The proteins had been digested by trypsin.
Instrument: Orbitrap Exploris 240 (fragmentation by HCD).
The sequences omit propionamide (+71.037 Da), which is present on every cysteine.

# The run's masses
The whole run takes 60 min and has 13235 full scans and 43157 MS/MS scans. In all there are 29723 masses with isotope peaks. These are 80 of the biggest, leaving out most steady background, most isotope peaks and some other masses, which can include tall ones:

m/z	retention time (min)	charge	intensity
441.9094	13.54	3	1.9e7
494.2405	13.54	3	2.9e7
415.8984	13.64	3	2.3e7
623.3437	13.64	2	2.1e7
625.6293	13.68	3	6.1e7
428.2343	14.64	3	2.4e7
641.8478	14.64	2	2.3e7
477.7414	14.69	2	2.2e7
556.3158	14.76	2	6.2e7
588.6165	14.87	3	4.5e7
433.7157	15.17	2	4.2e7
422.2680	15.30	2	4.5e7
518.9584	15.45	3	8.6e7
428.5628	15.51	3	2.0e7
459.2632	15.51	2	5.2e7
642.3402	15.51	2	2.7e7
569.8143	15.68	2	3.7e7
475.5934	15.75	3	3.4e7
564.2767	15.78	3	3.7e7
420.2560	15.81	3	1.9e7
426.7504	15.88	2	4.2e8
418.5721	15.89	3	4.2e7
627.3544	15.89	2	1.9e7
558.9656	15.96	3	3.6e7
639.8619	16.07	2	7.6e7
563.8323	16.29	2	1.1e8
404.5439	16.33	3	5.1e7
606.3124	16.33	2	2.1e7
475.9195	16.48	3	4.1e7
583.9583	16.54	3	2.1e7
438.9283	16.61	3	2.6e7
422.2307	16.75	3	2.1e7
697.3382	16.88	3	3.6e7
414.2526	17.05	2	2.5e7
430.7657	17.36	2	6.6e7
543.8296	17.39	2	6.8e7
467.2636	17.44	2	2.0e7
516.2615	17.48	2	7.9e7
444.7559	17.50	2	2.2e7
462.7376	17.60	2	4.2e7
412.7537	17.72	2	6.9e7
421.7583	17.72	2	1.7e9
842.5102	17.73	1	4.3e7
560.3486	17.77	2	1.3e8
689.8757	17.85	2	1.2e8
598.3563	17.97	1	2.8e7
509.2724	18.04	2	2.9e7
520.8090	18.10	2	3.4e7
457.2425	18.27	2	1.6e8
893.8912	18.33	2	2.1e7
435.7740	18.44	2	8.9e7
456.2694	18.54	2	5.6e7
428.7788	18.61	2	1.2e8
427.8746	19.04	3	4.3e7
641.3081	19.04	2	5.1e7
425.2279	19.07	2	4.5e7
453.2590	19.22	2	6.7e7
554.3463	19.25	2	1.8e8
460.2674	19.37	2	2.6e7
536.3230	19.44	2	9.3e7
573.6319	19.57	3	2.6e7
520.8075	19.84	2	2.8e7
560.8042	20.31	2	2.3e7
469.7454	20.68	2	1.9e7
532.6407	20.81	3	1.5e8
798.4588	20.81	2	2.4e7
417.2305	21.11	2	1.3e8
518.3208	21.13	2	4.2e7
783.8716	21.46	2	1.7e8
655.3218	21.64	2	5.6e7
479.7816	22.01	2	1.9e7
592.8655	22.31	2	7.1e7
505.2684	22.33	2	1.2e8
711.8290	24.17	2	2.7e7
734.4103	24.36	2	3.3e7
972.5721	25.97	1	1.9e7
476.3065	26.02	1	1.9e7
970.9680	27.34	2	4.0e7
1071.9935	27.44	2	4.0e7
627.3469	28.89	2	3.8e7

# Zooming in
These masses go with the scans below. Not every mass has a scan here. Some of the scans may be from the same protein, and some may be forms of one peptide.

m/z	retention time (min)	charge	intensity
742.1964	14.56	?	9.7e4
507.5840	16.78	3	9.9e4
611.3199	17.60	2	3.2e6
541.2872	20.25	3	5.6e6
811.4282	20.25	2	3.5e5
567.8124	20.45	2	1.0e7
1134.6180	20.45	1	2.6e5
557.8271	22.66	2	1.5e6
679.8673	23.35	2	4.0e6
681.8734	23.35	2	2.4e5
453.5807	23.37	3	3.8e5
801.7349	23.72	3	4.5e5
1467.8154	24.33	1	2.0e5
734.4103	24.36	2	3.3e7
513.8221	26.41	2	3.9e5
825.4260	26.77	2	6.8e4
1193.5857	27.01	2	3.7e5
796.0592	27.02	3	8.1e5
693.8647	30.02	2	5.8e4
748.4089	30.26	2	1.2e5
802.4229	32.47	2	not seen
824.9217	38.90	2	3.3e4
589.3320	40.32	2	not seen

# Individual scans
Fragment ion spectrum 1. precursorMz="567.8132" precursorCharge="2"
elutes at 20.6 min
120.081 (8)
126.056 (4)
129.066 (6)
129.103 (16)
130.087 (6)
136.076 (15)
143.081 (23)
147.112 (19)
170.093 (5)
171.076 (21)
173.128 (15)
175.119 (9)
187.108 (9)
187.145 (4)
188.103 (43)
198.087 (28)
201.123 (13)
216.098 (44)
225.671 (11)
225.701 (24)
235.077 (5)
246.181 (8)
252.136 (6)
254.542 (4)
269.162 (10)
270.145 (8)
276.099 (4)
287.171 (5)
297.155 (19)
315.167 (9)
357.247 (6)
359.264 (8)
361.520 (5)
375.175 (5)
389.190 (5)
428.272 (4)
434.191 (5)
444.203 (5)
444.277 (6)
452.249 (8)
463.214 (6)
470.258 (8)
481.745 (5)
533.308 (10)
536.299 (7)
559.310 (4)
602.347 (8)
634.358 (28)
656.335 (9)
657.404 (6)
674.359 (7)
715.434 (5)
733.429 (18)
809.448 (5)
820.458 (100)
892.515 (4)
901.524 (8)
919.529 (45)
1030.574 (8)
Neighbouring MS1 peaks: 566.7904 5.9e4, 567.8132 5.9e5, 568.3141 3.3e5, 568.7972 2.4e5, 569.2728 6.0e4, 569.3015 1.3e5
Hits: {"NTVSVTCLVK": "99%"}
Matched peaks:
129.103,y(1)-H2O+
130.087,y(1)-NH3+
147.112,y(1)+
173.128,int(TV-CO)
187.108,int(VS)
188.103,a(2)+
198.087,b(2)-H2O+
201.123,int(TV)
216.098,b(2)+
246.181,y(2)+
276.099,int(TC)
287.171,a(3)+
297.155,b(3)-H2O+
315.167,b(3)+
359.264,y(3)+
533.308,y(4)+
634.358,y(5)+
733.429,y(6)+
820.458,y(7)+
901.524,y(8)-H2O+
919.529,y(8)+

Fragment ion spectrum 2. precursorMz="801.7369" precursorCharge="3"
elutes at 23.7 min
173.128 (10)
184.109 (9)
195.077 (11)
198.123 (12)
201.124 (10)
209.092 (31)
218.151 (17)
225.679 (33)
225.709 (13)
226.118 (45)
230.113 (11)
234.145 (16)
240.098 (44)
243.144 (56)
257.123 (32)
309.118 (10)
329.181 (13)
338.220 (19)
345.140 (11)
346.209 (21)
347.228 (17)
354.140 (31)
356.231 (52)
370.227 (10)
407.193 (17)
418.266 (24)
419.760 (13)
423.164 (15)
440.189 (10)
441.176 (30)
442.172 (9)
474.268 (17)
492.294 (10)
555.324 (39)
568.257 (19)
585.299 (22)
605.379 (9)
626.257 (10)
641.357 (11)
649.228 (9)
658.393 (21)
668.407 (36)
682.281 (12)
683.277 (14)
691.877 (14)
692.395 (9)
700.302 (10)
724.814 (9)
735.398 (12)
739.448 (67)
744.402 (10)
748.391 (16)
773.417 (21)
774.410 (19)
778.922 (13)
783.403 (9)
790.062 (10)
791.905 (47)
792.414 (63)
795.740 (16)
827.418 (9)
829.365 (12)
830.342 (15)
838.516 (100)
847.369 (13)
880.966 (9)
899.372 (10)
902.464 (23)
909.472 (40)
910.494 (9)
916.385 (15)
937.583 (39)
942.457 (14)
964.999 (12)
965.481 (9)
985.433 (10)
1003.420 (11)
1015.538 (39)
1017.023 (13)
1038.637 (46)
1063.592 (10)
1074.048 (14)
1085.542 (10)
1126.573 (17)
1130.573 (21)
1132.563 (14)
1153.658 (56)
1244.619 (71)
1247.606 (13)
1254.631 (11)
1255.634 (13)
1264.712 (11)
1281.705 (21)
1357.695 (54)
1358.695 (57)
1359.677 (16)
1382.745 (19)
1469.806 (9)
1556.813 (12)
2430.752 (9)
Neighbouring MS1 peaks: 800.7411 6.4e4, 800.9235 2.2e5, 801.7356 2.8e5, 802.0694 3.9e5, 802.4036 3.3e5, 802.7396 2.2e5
Hits: {"QQNSQGGFSSTQDTVVALHALSK": "99%"}
Matched peaks:
201.124,y(4)-NH3++
230.113,int(TQ)
234.145,y(2)+
240.098,b(2)-NH3+
257.123,b(2)+
345.140,int(TQD)
347.228,y(3)+
354.140,b(3)-NH3+
370.227,y(7)++
418.266,y(4)+
419.760,y(8)++
440.189,b(4)-H2O+
441.176,b(4)-NH3+
555.324,y(5)+
568.257,b(5)-H2O+
626.257,b(6)-NH3+
641.357,y(12)++
668.407,y(6)+
682.281,b(7)-H2O+
683.277,b(7)-NH3+
691.877,y(13)++
700.302,b(7)+
735.398,y(14)++
739.448,y(7)+
778.922,y(15)++
795.740,parent-H2O+++
829.365,b(8)-H2O+
830.342,b(8)-NH3+
838.516,y(8)+
847.369,b(8)+
880.966,y(17)++
909.472,y(18)++
916.385,b(9)-H2O+
937.583,y(9)+
964.999,y(19)-NH3++
1003.420,b(10)-H2O+
1017.023,y(20)++
1038.637,y(10)+
1074.048,y(21)++
1085.542,b(21)++
1153.658,y(11)+
1264.712,y(12)-NH3+
1281.705,y(12)+
1382.745,y(13)+
1469.806,y(14)+
1556.813,y(15)+
Looks chimeric with: NKLNDLEDALQQAK, 2+, precursor 800.42. Ions: y(2)+ 218.151, b(2)+ 243.144, y(3)+ 346.209, b(3)+ 356.231, y(4)+ 474.268, b(5)+ 585.299, y(6)+ 658.393, y(7)+ 773.417, y(8)+ 902.464, b(8)+ 942.457, y(9)+ 1015.538, b(10)+ 1126.573, y(10)+ 1130.573, y(11)+ 1244.619, b(11)+ 1254.631, y(12)+ 1357.695

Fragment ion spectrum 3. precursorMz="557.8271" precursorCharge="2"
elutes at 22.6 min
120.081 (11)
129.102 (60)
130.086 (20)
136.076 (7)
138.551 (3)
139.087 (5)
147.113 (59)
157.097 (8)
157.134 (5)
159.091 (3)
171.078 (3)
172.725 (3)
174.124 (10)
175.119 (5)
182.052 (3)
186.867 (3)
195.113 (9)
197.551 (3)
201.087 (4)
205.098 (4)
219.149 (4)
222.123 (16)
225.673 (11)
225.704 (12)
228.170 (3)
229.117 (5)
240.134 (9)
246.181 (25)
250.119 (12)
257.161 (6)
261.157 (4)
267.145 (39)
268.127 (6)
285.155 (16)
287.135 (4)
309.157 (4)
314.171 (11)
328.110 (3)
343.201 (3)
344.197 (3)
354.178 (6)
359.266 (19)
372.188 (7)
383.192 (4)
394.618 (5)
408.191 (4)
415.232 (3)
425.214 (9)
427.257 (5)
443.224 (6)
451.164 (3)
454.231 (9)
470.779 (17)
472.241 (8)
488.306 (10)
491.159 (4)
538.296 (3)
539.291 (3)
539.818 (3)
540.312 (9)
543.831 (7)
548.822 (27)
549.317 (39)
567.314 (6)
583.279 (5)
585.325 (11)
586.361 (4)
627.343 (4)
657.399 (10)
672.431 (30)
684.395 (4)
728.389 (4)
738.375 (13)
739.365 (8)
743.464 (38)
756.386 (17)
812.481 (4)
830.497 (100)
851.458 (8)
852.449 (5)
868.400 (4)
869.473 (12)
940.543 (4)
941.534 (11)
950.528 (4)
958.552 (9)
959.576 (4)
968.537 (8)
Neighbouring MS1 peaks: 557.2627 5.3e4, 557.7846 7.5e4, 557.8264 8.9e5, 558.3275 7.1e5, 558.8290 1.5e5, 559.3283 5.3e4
Hits: {"[+27.9949]-KQSALAELVK": "90%"}
Matched peaks:
129.102,a(1)+
130.086,y(1)-NH3+
147.113,y(1)+
157.097,b(1)+
201.087,int(AE)
228.170,y(2)-H2O+
246.181,y(2)+
257.161,a(2)+
267.145,b(2)-H2O+
268.127,b(2)-NH3+
285.155,b(2)+
287.135,int(QSA)
314.171,b(6)++
344.197,a(3)+
354.178,b(3)-H2O+
359.266,y(3)+
372.188,b(3)+
415.232,a(4)+
425.214,b(4)-H2O+
427.257,int(LAEL)
443.224,b(4)+
470.779,y(9)-H2O++
488.306,y(4)+
538.296,b(5)-H2O+
548.822,parent-H2O++
549.317,parent-NH3++
627.343,b(6)+
672.431,y(6)+
728.389,a(7)+
738.375,b(7)-H2O+
739.365,b(7)-NH3+
743.464,y(7)+
756.386,b(7)+
812.481,y(8)-H2O+
830.497,y(8)+
851.458,b(8)-H2O+
852.449,b(8)-NH3+
869.473,b(8)+
940.543,y(9)-H2O+
941.534,y(9)-NH3+
950.528,b(9)-H2O+
958.552,y(9)+
968.537,b(9)+

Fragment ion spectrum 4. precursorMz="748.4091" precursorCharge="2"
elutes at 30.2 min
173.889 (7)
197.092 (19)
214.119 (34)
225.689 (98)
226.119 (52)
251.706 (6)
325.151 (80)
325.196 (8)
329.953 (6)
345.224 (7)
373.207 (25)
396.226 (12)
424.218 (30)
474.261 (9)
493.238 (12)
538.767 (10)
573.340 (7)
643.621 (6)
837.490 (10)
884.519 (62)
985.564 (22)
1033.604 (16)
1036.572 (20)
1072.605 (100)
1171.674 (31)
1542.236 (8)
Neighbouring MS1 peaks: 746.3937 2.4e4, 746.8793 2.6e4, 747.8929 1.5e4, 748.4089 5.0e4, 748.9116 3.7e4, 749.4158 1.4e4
Hits: {"[+27.9949]-APQVSTPTLVEIGR": "85%", "none of these": "15%"}
Matched peaks:
197.092,b(2)+
226.119,int(PQ)
325.151,b(3)+
345.224,y(3)+
396.226,a(4)+
424.218,b(4)+
474.261,y(4)+
493.238,b(5)-H2O+
573.340,y(5)+
884.519,y(8)+
985.564,y(9)+
1072.605,y(10)+
1171.674,y(11)+

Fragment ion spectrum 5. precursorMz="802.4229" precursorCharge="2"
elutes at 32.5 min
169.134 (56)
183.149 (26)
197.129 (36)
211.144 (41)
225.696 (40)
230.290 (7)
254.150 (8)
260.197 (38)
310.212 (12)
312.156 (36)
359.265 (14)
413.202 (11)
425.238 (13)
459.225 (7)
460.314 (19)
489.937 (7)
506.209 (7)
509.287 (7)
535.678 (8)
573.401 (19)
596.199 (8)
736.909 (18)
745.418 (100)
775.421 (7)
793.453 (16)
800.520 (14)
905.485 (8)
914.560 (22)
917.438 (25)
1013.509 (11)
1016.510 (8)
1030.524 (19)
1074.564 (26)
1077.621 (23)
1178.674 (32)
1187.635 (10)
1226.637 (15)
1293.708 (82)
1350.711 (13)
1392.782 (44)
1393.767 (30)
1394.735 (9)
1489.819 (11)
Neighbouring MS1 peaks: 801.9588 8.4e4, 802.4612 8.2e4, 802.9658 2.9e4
Hits: {"VPLDMAAGFNMPLVK as its M+1 isotope": "45%", "none of these": "55%"}
Matched peaks:
169.134,a(2)+
197.129,b(2)+
310.212,b(3)+
359.265,y(3)+
425.238,b(4)+
905.485,y(8)+
1030.524,y(10)-NH3+

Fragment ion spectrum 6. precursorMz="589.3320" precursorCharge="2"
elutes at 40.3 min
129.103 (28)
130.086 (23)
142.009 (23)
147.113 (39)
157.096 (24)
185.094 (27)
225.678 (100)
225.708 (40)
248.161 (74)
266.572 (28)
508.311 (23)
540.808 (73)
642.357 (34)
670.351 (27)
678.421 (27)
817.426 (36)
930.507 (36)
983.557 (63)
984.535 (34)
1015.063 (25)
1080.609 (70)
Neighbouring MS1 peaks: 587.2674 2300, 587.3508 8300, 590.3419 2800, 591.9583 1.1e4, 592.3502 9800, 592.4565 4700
Hits: {"PPSFAGIFLTK": "99%"}
Matched peaks:
129.103,y(1)-H2O+
130.086,y(1)-NH3+
147.113,y(1)+
157.096,int(PS-CO)
185.094,int(PS)
248.161,y(2)+
508.311,y(4)+
540.808,y(10)++
642.357,a(7)+
670.351,b(7)+
678.421,y(6)+
817.426,b(8)+
930.507,b(9)+
983.557,y(9)+
1080.609,y(10)+

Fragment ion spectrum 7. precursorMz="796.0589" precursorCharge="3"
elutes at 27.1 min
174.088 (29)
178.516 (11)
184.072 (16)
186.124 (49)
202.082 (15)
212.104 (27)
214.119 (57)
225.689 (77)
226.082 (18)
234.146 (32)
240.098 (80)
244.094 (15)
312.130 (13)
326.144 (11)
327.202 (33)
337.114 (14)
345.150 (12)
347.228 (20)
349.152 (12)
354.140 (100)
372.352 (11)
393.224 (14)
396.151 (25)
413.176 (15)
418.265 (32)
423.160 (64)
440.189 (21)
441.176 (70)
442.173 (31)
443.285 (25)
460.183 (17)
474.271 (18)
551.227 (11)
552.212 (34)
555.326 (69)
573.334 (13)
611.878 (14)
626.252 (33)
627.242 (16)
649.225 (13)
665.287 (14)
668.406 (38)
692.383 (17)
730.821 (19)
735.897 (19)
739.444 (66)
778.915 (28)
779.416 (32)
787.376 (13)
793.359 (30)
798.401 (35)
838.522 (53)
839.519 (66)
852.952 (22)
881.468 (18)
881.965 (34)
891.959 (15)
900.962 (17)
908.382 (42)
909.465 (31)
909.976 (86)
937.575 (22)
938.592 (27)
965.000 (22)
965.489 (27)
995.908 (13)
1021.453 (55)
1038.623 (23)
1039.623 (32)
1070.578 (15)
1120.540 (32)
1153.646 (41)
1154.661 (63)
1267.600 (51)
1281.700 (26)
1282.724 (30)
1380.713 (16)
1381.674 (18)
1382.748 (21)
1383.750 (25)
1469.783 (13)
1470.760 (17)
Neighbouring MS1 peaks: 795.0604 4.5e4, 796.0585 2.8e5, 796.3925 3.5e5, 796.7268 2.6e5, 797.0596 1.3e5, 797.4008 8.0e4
Relative to scan 2, the neutral mass is about 17.03 Da lighter. The peaks in common include that scan's y(9)+, y(10)+, y(11)+, y(12)+, y(13)+, y(14)+, y(15)++ and y(18)++.
Hits: {"[-17.0265]-QQNSQGGFSSTQDTVVALHALSK": "99%"}
Matched peaks:
174.088,int(NS-CO)
184.072,int(NS-H2O)
202.082,int(NS)
212.104,a(2)+
234.146,y(2)+
240.098,b(2)+
244.094,int(QD)
326.144,a(3)+
337.114,b(3)-NH3+
347.228,y(3)+
349.152,int(GGFS)
354.140,b(3)+
393.224,int(ALHA)
413.176,a(4)+
418.265,y(4)+
423.160,b(4)-H2O+
441.176,b(4)+
551.227,b(5)-H2O+
552.212,b(5)-NH3+
555.326,y(5)+
626.252,b(6)+
668.406,y(6)+
739.444,y(7)+
778.915,y(15)++
779.416,y(15)++ isotope
838.522,y(8)+
900.962,y(18)-NH3++
909.465,y(18)++
937.575,y(9)+
965.000,y(19)-NH3++
1038.623,y(10)+
1120.540,b(22)++
1153.646,y(11)+
1281.700,y(12)+
1382.748,y(13)+
1383.750,y(13)+ isotope
1469.783,y(14)+

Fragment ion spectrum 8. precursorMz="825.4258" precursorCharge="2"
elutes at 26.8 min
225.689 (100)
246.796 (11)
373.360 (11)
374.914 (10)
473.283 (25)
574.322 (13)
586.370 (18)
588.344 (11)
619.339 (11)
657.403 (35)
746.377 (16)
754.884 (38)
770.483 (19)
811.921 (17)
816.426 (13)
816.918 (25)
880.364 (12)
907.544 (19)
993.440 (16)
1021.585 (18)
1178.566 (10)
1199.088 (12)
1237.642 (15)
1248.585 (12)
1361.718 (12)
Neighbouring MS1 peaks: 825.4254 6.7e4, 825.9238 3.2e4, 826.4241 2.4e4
Hits: {"[+27.9949]-LPCSENHLALALNR": "90%"}
Matched peaks:
473.283,y(4)+
586.370,y(5)+
619.339,y(11)++
657.403,y(6)+
746.377,y(13)-NH3++
754.884,y(13)++
770.483,y(7)+
816.426,parent-H2O++
816.918,parent-NH3++
880.364,b(7)+
907.544,y(8)+
993.440,b(8)+
1021.585,y(9)+
1237.642,y(11)+
1248.585,b(11)+

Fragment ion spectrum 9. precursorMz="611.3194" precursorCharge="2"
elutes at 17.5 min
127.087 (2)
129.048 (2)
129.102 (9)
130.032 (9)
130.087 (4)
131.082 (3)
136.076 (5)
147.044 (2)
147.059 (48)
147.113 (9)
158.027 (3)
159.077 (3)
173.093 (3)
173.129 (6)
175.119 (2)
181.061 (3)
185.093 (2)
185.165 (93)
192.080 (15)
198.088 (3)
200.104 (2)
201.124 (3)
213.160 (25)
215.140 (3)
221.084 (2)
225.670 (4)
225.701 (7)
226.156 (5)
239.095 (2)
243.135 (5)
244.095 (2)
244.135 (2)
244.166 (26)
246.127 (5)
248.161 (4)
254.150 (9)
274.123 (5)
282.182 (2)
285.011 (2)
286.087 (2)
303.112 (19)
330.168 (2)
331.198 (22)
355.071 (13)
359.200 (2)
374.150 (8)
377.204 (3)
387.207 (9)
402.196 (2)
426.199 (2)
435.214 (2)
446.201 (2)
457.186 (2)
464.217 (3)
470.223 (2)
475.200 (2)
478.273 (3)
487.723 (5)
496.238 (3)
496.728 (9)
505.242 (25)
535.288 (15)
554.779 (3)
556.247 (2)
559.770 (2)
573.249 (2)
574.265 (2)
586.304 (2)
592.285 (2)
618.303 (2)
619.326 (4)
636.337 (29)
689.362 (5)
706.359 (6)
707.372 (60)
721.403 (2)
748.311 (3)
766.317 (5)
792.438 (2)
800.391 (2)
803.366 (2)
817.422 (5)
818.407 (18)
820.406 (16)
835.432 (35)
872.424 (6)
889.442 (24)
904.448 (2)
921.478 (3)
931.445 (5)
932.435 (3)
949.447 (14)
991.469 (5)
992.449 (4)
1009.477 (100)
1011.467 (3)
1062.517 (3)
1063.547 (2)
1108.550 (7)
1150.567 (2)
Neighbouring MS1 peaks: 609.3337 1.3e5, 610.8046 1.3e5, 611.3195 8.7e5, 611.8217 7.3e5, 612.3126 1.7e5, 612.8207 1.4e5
Hits: {"LVCQATGFSPK": "99%"}
Matched peaks:
129.102,y(1)-H2O+
130.087,y(1)-NH3+
131.082,int(TG-CO)
147.113,y(1)+
159.077,int(TG)
173.093,int(AT)
185.093,int(SP)
185.165,a(2)+
200.104,int(QA)
213.160,b(2)+
226.156,y(2)-H2O+
244.166,y(2)+
246.127,int(VC-CO)
274.123,int(VC)
303.112,int(CQ)
331.198,y(3)+
374.150,int(CQA)
387.207,b(3)+
475.200,int(CQAT)
496.238,y(9)-H2O++
496.728,y(9)-NH3++
505.242,y(9)++
535.288,y(5)+
554.779,y(10)++
586.304,b(5)+
636.337,y(6)+
689.362,y(7)-H2O+
707.372,y(7)+
817.422,y(8)-H2O+
818.407,y(8)-NH3+
835.432,y(8)+
991.469,y(9)-H2O+
992.449,y(9)-NH3+
1009.477,y(9)+
1108.550,y(10)+

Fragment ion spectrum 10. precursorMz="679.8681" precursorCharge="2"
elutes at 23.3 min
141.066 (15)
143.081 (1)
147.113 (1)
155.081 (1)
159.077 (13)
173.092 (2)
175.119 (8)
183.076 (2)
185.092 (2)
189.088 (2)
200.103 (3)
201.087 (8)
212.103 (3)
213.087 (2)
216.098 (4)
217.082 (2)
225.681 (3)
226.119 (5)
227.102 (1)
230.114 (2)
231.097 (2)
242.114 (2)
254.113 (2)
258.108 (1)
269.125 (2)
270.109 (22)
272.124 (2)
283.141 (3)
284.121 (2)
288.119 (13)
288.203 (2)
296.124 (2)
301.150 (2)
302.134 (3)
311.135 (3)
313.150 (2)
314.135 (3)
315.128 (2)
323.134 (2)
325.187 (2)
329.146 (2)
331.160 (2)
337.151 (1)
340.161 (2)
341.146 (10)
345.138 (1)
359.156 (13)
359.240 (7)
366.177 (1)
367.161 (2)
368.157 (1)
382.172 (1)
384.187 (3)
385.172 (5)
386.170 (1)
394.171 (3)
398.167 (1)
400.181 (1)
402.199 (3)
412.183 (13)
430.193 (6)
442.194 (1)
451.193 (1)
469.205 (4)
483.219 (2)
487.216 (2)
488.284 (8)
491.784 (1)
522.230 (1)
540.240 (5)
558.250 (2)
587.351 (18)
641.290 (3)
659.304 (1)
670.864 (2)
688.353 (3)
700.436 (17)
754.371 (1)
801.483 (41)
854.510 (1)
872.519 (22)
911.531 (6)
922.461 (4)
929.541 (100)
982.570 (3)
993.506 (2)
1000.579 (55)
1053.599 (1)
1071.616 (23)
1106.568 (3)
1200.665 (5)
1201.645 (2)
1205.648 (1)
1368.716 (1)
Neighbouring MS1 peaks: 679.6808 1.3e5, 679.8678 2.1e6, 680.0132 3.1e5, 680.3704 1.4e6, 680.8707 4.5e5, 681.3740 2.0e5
Hits: {"GTEAAGATIVEAIR": "99%"}
Matched peaks:
141.066,b(2)-H2O+
143.081,int(AA)
155.081,int(AT-H2O)
159.077,b(2)+
173.092,int(AT)
175.119,y(1)+
183.076,int(EA-H2O)
200.103,int(AAG)
201.087,int(EA)
212.103,int(GAT-H2O)
213.087,int(TE-H2O)
230.114,int(GAT)
231.097,int(TE)
254.113,int(EAA-H2O)
270.109,b(3)-H2O+
272.124,int(EAA)
288.119,b(3)+
288.203,y(2)+
301.150,int(AGAT)
302.134,int(TEA)
329.146,int(EAAG)
331.160,a(4)+
341.146,b(4)-H2O+
359.156,b(4)+
359.240,y(3)+
402.199,a(5)+
412.183,b(5)-H2O+
430.193,b(5)+
469.205,b(6)-H2O+
487.216,b(6)+
488.284,y(4)+
491.784,y(10)-H2O++
540.240,b(7)-H2O+
558.250,b(7)+
587.351,y(5)+
641.290,b(8)-H2O+
659.304,b(8)+
670.864,parent-H2O++
700.436,y(6)+
754.371,b(9)-H2O+
801.483,y(7)+
854.510,y(8)-H2O+
872.519,y(8)+
911.531,y(9)-H2O+
929.541,y(9)+
982.570,y(10)-H2O+
1000.579,y(10)+
1053.599,y(11)-H2O+
1071.616,y(11)+
1200.665,y(12)+

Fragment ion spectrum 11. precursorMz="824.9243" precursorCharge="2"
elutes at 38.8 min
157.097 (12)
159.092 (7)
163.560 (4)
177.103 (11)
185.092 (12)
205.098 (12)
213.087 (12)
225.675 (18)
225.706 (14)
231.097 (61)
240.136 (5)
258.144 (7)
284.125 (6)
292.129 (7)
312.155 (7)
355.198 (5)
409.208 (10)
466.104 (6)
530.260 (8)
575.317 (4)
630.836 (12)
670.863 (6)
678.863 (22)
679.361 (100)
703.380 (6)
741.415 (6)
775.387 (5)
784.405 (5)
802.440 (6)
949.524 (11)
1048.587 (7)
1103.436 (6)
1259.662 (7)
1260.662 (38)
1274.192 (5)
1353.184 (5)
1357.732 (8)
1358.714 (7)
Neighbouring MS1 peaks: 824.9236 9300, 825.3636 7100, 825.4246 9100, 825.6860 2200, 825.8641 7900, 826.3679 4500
Hits: {"GFSPPDVFVQWLQ[+0.9840]K": "90%", "GFSPPDVFVQ[+0.9840]WLQK": "5%"}
The peaks do not settle the modification site.
Matched peaks (first sequence):
157.097,int(SP-CO)
159.092,imm(W)
177.103,a(2)+
185.092,int(SP)
205.098,b(2)+
213.087,int(PD)
258.144,y(2)-H2O+
292.129,b(3)+
312.155,int(PDV)
409.208,int(PPDV)
575.317,y(4)+
630.836,y(10)++
679.361,y(11)++
703.380,y(5)+
802.440,y(6)+
949.524,y(7)+
1048.587,y(8)+
1260.662,y(10)+
1357.732,y(11)+

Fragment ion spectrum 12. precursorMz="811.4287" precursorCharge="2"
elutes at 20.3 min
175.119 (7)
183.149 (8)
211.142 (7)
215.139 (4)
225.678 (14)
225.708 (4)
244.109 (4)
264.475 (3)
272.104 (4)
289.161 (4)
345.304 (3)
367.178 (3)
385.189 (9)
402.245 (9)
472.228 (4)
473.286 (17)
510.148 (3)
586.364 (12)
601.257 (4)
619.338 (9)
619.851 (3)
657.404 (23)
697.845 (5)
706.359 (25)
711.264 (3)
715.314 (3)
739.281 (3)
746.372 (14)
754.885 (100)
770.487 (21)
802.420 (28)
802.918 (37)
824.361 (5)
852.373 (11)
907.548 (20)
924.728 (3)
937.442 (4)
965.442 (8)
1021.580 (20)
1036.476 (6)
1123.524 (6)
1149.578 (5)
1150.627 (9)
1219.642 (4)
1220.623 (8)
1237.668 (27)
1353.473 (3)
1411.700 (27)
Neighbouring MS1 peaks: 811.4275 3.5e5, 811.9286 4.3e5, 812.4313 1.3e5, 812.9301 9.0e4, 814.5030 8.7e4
Relative to scan 8, this peptide measures about 27.99 Da lighter. The peaks in common include scan 8's y(5)+, y(6)+, y(7)+, y(8)+, y(9)+, y(11)+, y(11)++ and y(13)++. Shifted by that mass: that scan's b(7)+ to 852.373, b(8)+ to 965.442.
Hits: {"LPCSENHLALALNR": "99%"}
Matched peaks:
175.119,y(1)+
183.149,a(2)+
211.142,b(2)+
244.109,int(PC-CO)
272.104,int(PC)
289.161,y(2)+
367.178,b(3)-H2O+
385.189,b(3)+
402.245,y(3)+
472.228,b(4)+
473.286,y(4)+
586.364,y(5)+
601.257,b(5)+
619.338,y(11)++
657.404,y(6)+
697.845,y(12)-NH3++
706.359,y(12)++
715.314,b(6)+
739.281,int(PCSENH)
746.372,y(13)-NH3++
754.885,y(13)++
770.487,y(7)+
802.420,parent-H2O++
802.918,parent-NH3++
852.373,b(7)+
907.548,y(8)+
965.442,b(8)+
1021.580,y(9)+
1036.476,b(9)+
1149.578,b(10)+
1150.627,y(10)+
1219.642,y(11)-H2O+
1220.623,b(11)+
1237.668,y(11)+
1411.700,y(12)+

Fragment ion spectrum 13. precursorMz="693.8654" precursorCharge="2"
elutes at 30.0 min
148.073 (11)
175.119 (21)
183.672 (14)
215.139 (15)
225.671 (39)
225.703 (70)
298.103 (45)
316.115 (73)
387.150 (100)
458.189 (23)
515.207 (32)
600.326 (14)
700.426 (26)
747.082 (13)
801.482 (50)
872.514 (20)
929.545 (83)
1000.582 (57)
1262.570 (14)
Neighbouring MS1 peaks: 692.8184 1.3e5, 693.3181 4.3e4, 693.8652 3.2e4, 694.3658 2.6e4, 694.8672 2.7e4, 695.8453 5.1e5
Compared with scan 10, the neutral mass is about 27.99 Da heavier. Recurring here: scan 10's y(1)+, y(6)+, y(7)+, y(8)+, y(9)+ and y(10)+. Shifted by that mass: that scan's b(3)+ to 316.115, b(4)+ to 387.150, b(5)+ to 458.189, b(6)+ to 515.207.
Hits: {"[+27.9949]-GTEAAGATIVEAIR": "90%"}
Matched peaks:
175.119,y(1)+
215.139,int(TI)
298.103,b(3)-H2O+
316.115,b(3)+
387.150,b(4)+
458.189,b(5)+
515.207,b(6)+
700.426,y(6)+
801.482,y(7)+
872.514,y(8)+
929.545,y(9)+
1000.582,y(10)+

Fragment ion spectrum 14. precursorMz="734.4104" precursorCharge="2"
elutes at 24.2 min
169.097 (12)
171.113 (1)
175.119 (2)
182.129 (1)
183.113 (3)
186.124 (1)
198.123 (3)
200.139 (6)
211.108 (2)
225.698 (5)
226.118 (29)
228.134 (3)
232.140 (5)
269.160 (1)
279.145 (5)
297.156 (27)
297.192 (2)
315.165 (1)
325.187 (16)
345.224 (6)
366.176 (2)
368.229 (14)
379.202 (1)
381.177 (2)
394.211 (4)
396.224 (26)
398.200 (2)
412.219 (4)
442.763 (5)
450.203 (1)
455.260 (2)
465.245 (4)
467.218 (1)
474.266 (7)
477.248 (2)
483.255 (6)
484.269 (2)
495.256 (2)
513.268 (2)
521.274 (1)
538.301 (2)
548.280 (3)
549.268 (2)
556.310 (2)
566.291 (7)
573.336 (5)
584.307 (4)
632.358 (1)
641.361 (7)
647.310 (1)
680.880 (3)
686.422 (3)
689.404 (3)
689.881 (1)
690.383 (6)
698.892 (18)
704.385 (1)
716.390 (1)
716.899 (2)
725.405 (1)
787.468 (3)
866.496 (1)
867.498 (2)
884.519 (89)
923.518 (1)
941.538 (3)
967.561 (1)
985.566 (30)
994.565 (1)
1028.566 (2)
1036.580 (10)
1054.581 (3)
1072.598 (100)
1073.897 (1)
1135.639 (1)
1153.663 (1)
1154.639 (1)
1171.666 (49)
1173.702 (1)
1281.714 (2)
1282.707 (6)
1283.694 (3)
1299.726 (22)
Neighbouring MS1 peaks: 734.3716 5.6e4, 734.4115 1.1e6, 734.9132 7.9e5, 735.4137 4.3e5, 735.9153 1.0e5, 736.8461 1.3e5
Against scan 4, this peptide measures about 28.00 Da lighter. The peaks in common include scan 4's y(3)+, y(4)+, y(5)+, y(8)+, y(9)+, y(10)+ and y(11)+. Shifted by that mass: scan 4's b(2)+ to 169.097, b(3)+ to 297.156, b(4)+ to 396.224.
Hits: {"APQVSTPTLVEIGR": "99%"}
Matched peaks:
169.097,b(2)+
171.113,int(IG)
175.119,y(1)+
198.123,int(PQ-CO)
200.139,int(QV-CO)
226.118,int(PQ)
228.134,int(QV)
232.140,y(2)+
269.160,a(3)+
279.145,b(3)-H2O+
297.156,b(3)+
315.165,int(QVS)
325.187,int(PQV)
345.224,y(3)+
368.229,a(4)+
379.202,b(4)-NH3+
396.224,b(4)+
412.219,int(PQVS)
442.763,y(8)++
455.260,a(5)+
465.245,b(5)-H2O+
474.266,y(4)+
483.255,b(5)+
513.268,int(PQVST)
556.310,y(5)-NH3+
566.291,b(6)-H2O+
573.336,y(5)+
584.307,b(6)+
641.361,y(12)-H2O++
686.422,y(6)+
689.881,y(13)-H2O++
690.383,y(13)-NH3++
698.892,y(13)++
725.405,parent-H2O++
787.468,y(7)+
867.498,y(8)-NH3+
884.519,y(8)+
967.561,y(9)-H2O+
985.566,y(9)+
1054.581,y(10)-H2O+
1072.598,y(10)+
1153.663,y(11)-H2O+
1154.639,y(11)-NH3+
1171.666,y(11)+
1281.714,y(12)-H2O+
1282.707,y(12)-NH3+
1299.726,y(12)+

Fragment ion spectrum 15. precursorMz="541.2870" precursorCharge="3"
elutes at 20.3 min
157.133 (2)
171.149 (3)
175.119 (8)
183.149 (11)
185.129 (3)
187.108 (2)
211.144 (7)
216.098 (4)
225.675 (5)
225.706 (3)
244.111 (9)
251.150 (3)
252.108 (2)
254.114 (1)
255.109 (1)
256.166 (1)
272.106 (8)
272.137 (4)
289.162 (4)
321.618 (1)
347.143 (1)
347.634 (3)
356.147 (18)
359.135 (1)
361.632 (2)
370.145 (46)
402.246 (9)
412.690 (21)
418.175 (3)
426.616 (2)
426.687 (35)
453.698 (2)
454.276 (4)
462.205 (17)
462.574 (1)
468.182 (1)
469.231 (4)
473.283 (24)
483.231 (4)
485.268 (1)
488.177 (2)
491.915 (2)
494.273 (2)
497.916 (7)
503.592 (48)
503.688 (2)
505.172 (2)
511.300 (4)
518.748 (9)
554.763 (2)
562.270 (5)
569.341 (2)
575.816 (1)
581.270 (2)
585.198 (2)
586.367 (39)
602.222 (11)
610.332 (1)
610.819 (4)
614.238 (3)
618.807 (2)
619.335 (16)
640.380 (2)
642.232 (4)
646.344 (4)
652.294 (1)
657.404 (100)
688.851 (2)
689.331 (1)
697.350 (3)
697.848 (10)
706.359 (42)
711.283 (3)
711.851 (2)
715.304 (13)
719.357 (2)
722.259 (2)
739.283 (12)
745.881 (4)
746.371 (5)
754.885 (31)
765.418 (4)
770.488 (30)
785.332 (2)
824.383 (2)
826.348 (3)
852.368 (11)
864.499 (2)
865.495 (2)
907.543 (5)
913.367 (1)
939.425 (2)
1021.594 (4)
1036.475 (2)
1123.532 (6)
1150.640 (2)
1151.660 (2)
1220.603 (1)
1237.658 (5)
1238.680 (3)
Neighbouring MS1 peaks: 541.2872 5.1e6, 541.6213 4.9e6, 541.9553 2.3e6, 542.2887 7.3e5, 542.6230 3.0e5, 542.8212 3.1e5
Same neutral mass as scan 12, in a different charge state and at about the same time. Recurring here: scan 12's y(7)+, y(8)+, y(9)+, y(10)+, y(11)+, y(11)++, y(12)++ and y(13)++.
Hits: {"LPCSENHLALALNR": "99%"}
Matched peaks:
157.133,int(LA-CO)
175.119,y(1)+
183.149,a(2)+
185.129,int(LA)
211.144,b(2)+
244.111,int(PC-CO)
251.150,int(HL)
252.108,int(NH)
256.166,int(ALA)
272.106,int(PC)
272.137,y(2)-NH3+
289.162,y(2)+
402.246,y(3)+
418.175,b(7)-NH3++
426.687,b(7)++
454.276,y(8)++
468.182,int(SENH)
473.283,y(4)+
483.231,b(8)++
503.592,y(13)+++
505.172,int(CSEN)
511.300,y(9)++
518.748,b(9)++
569.341,y(5)-NH3+
575.816,y(10)++
586.367,y(5)+
602.222,int(PCSEN)
610.332,y(11)-H2O++
619.335,y(11)++
640.380,y(6)-NH3+
657.404,y(6)+
697.350,y(12)-H2O++
697.848,y(12)-NH3++
706.359,y(12)++
715.304,b(6)+
739.283,int(PCSENH)
745.881,y(13)-H2O++
746.371,y(13)-NH3++
754.885,y(13)++
770.488,y(7)+
852.368,b(7)+
907.543,y(8)+
1021.594,y(9)+
1036.475,b(9)+
1150.640,y(10)+
1220.603,b(11)+
1237.658,y(11)+

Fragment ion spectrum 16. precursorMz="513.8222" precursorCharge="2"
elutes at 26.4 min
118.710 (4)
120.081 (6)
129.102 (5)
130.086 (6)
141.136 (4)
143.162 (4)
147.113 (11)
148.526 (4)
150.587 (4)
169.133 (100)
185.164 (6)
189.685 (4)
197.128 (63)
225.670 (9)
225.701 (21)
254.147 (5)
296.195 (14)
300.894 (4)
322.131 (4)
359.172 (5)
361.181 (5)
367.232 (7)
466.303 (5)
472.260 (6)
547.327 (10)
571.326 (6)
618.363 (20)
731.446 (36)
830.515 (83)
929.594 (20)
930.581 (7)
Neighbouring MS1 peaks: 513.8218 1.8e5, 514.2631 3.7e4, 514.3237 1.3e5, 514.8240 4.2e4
Hits: {"PVVIACLIK": "99%"}
Matched peaks:
129.102,y(1)-H2O+
130.086,y(1)-NH3+
147.113,y(1)+
169.133,a(2)+
197.128,b(2)+
296.195,b(3)+
359.172,int(IAC)
472.260,int(IACL)
547.327,y(4)+
618.363,y(5)+
731.446,y(6)+
830.515,y(7)+

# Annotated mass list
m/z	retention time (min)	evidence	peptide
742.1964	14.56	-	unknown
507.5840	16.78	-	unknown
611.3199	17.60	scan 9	LVCQATGFSPK
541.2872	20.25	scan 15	LPCSENHLALALNR
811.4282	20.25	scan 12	LPCSENHLALALNR
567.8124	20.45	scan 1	NTVSVTCLVK
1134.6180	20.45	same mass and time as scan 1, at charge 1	NTVSVTCLVK
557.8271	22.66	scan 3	[+27.9949]-KQSALAELVK
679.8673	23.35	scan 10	GTEAAGATIVEAIR
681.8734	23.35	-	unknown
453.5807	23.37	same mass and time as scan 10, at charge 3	GTEAAGATIVEAIR
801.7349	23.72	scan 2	QQNSQGGFSSTQDTVVALHALSK
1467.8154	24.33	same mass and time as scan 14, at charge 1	APQVSTPTLVEIGR
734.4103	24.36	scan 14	APQVSTPTLVEIGR
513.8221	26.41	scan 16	PVVIACLIK
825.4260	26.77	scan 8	[+27.9949]-LPCSENHLALALNR
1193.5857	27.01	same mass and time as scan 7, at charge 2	[-17.0265]-QQNSQGGFSSTQDTVVALHALSK
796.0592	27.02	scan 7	[-17.0265]-QQNSQGGFSSTQDTVVALHALSK
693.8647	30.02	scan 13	[+27.9949]-GTEAAGATIVEAIR
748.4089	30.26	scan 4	[+27.9949]-APQVSTPTLVEIGR
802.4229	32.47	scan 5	VPLDMAAGFNMPLVK as its M+1 isotope (only a guess)
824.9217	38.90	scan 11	GFSPPDVFVQWLQ[+0.9840]K (site uncertain)
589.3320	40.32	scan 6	PPSFAGIFLTK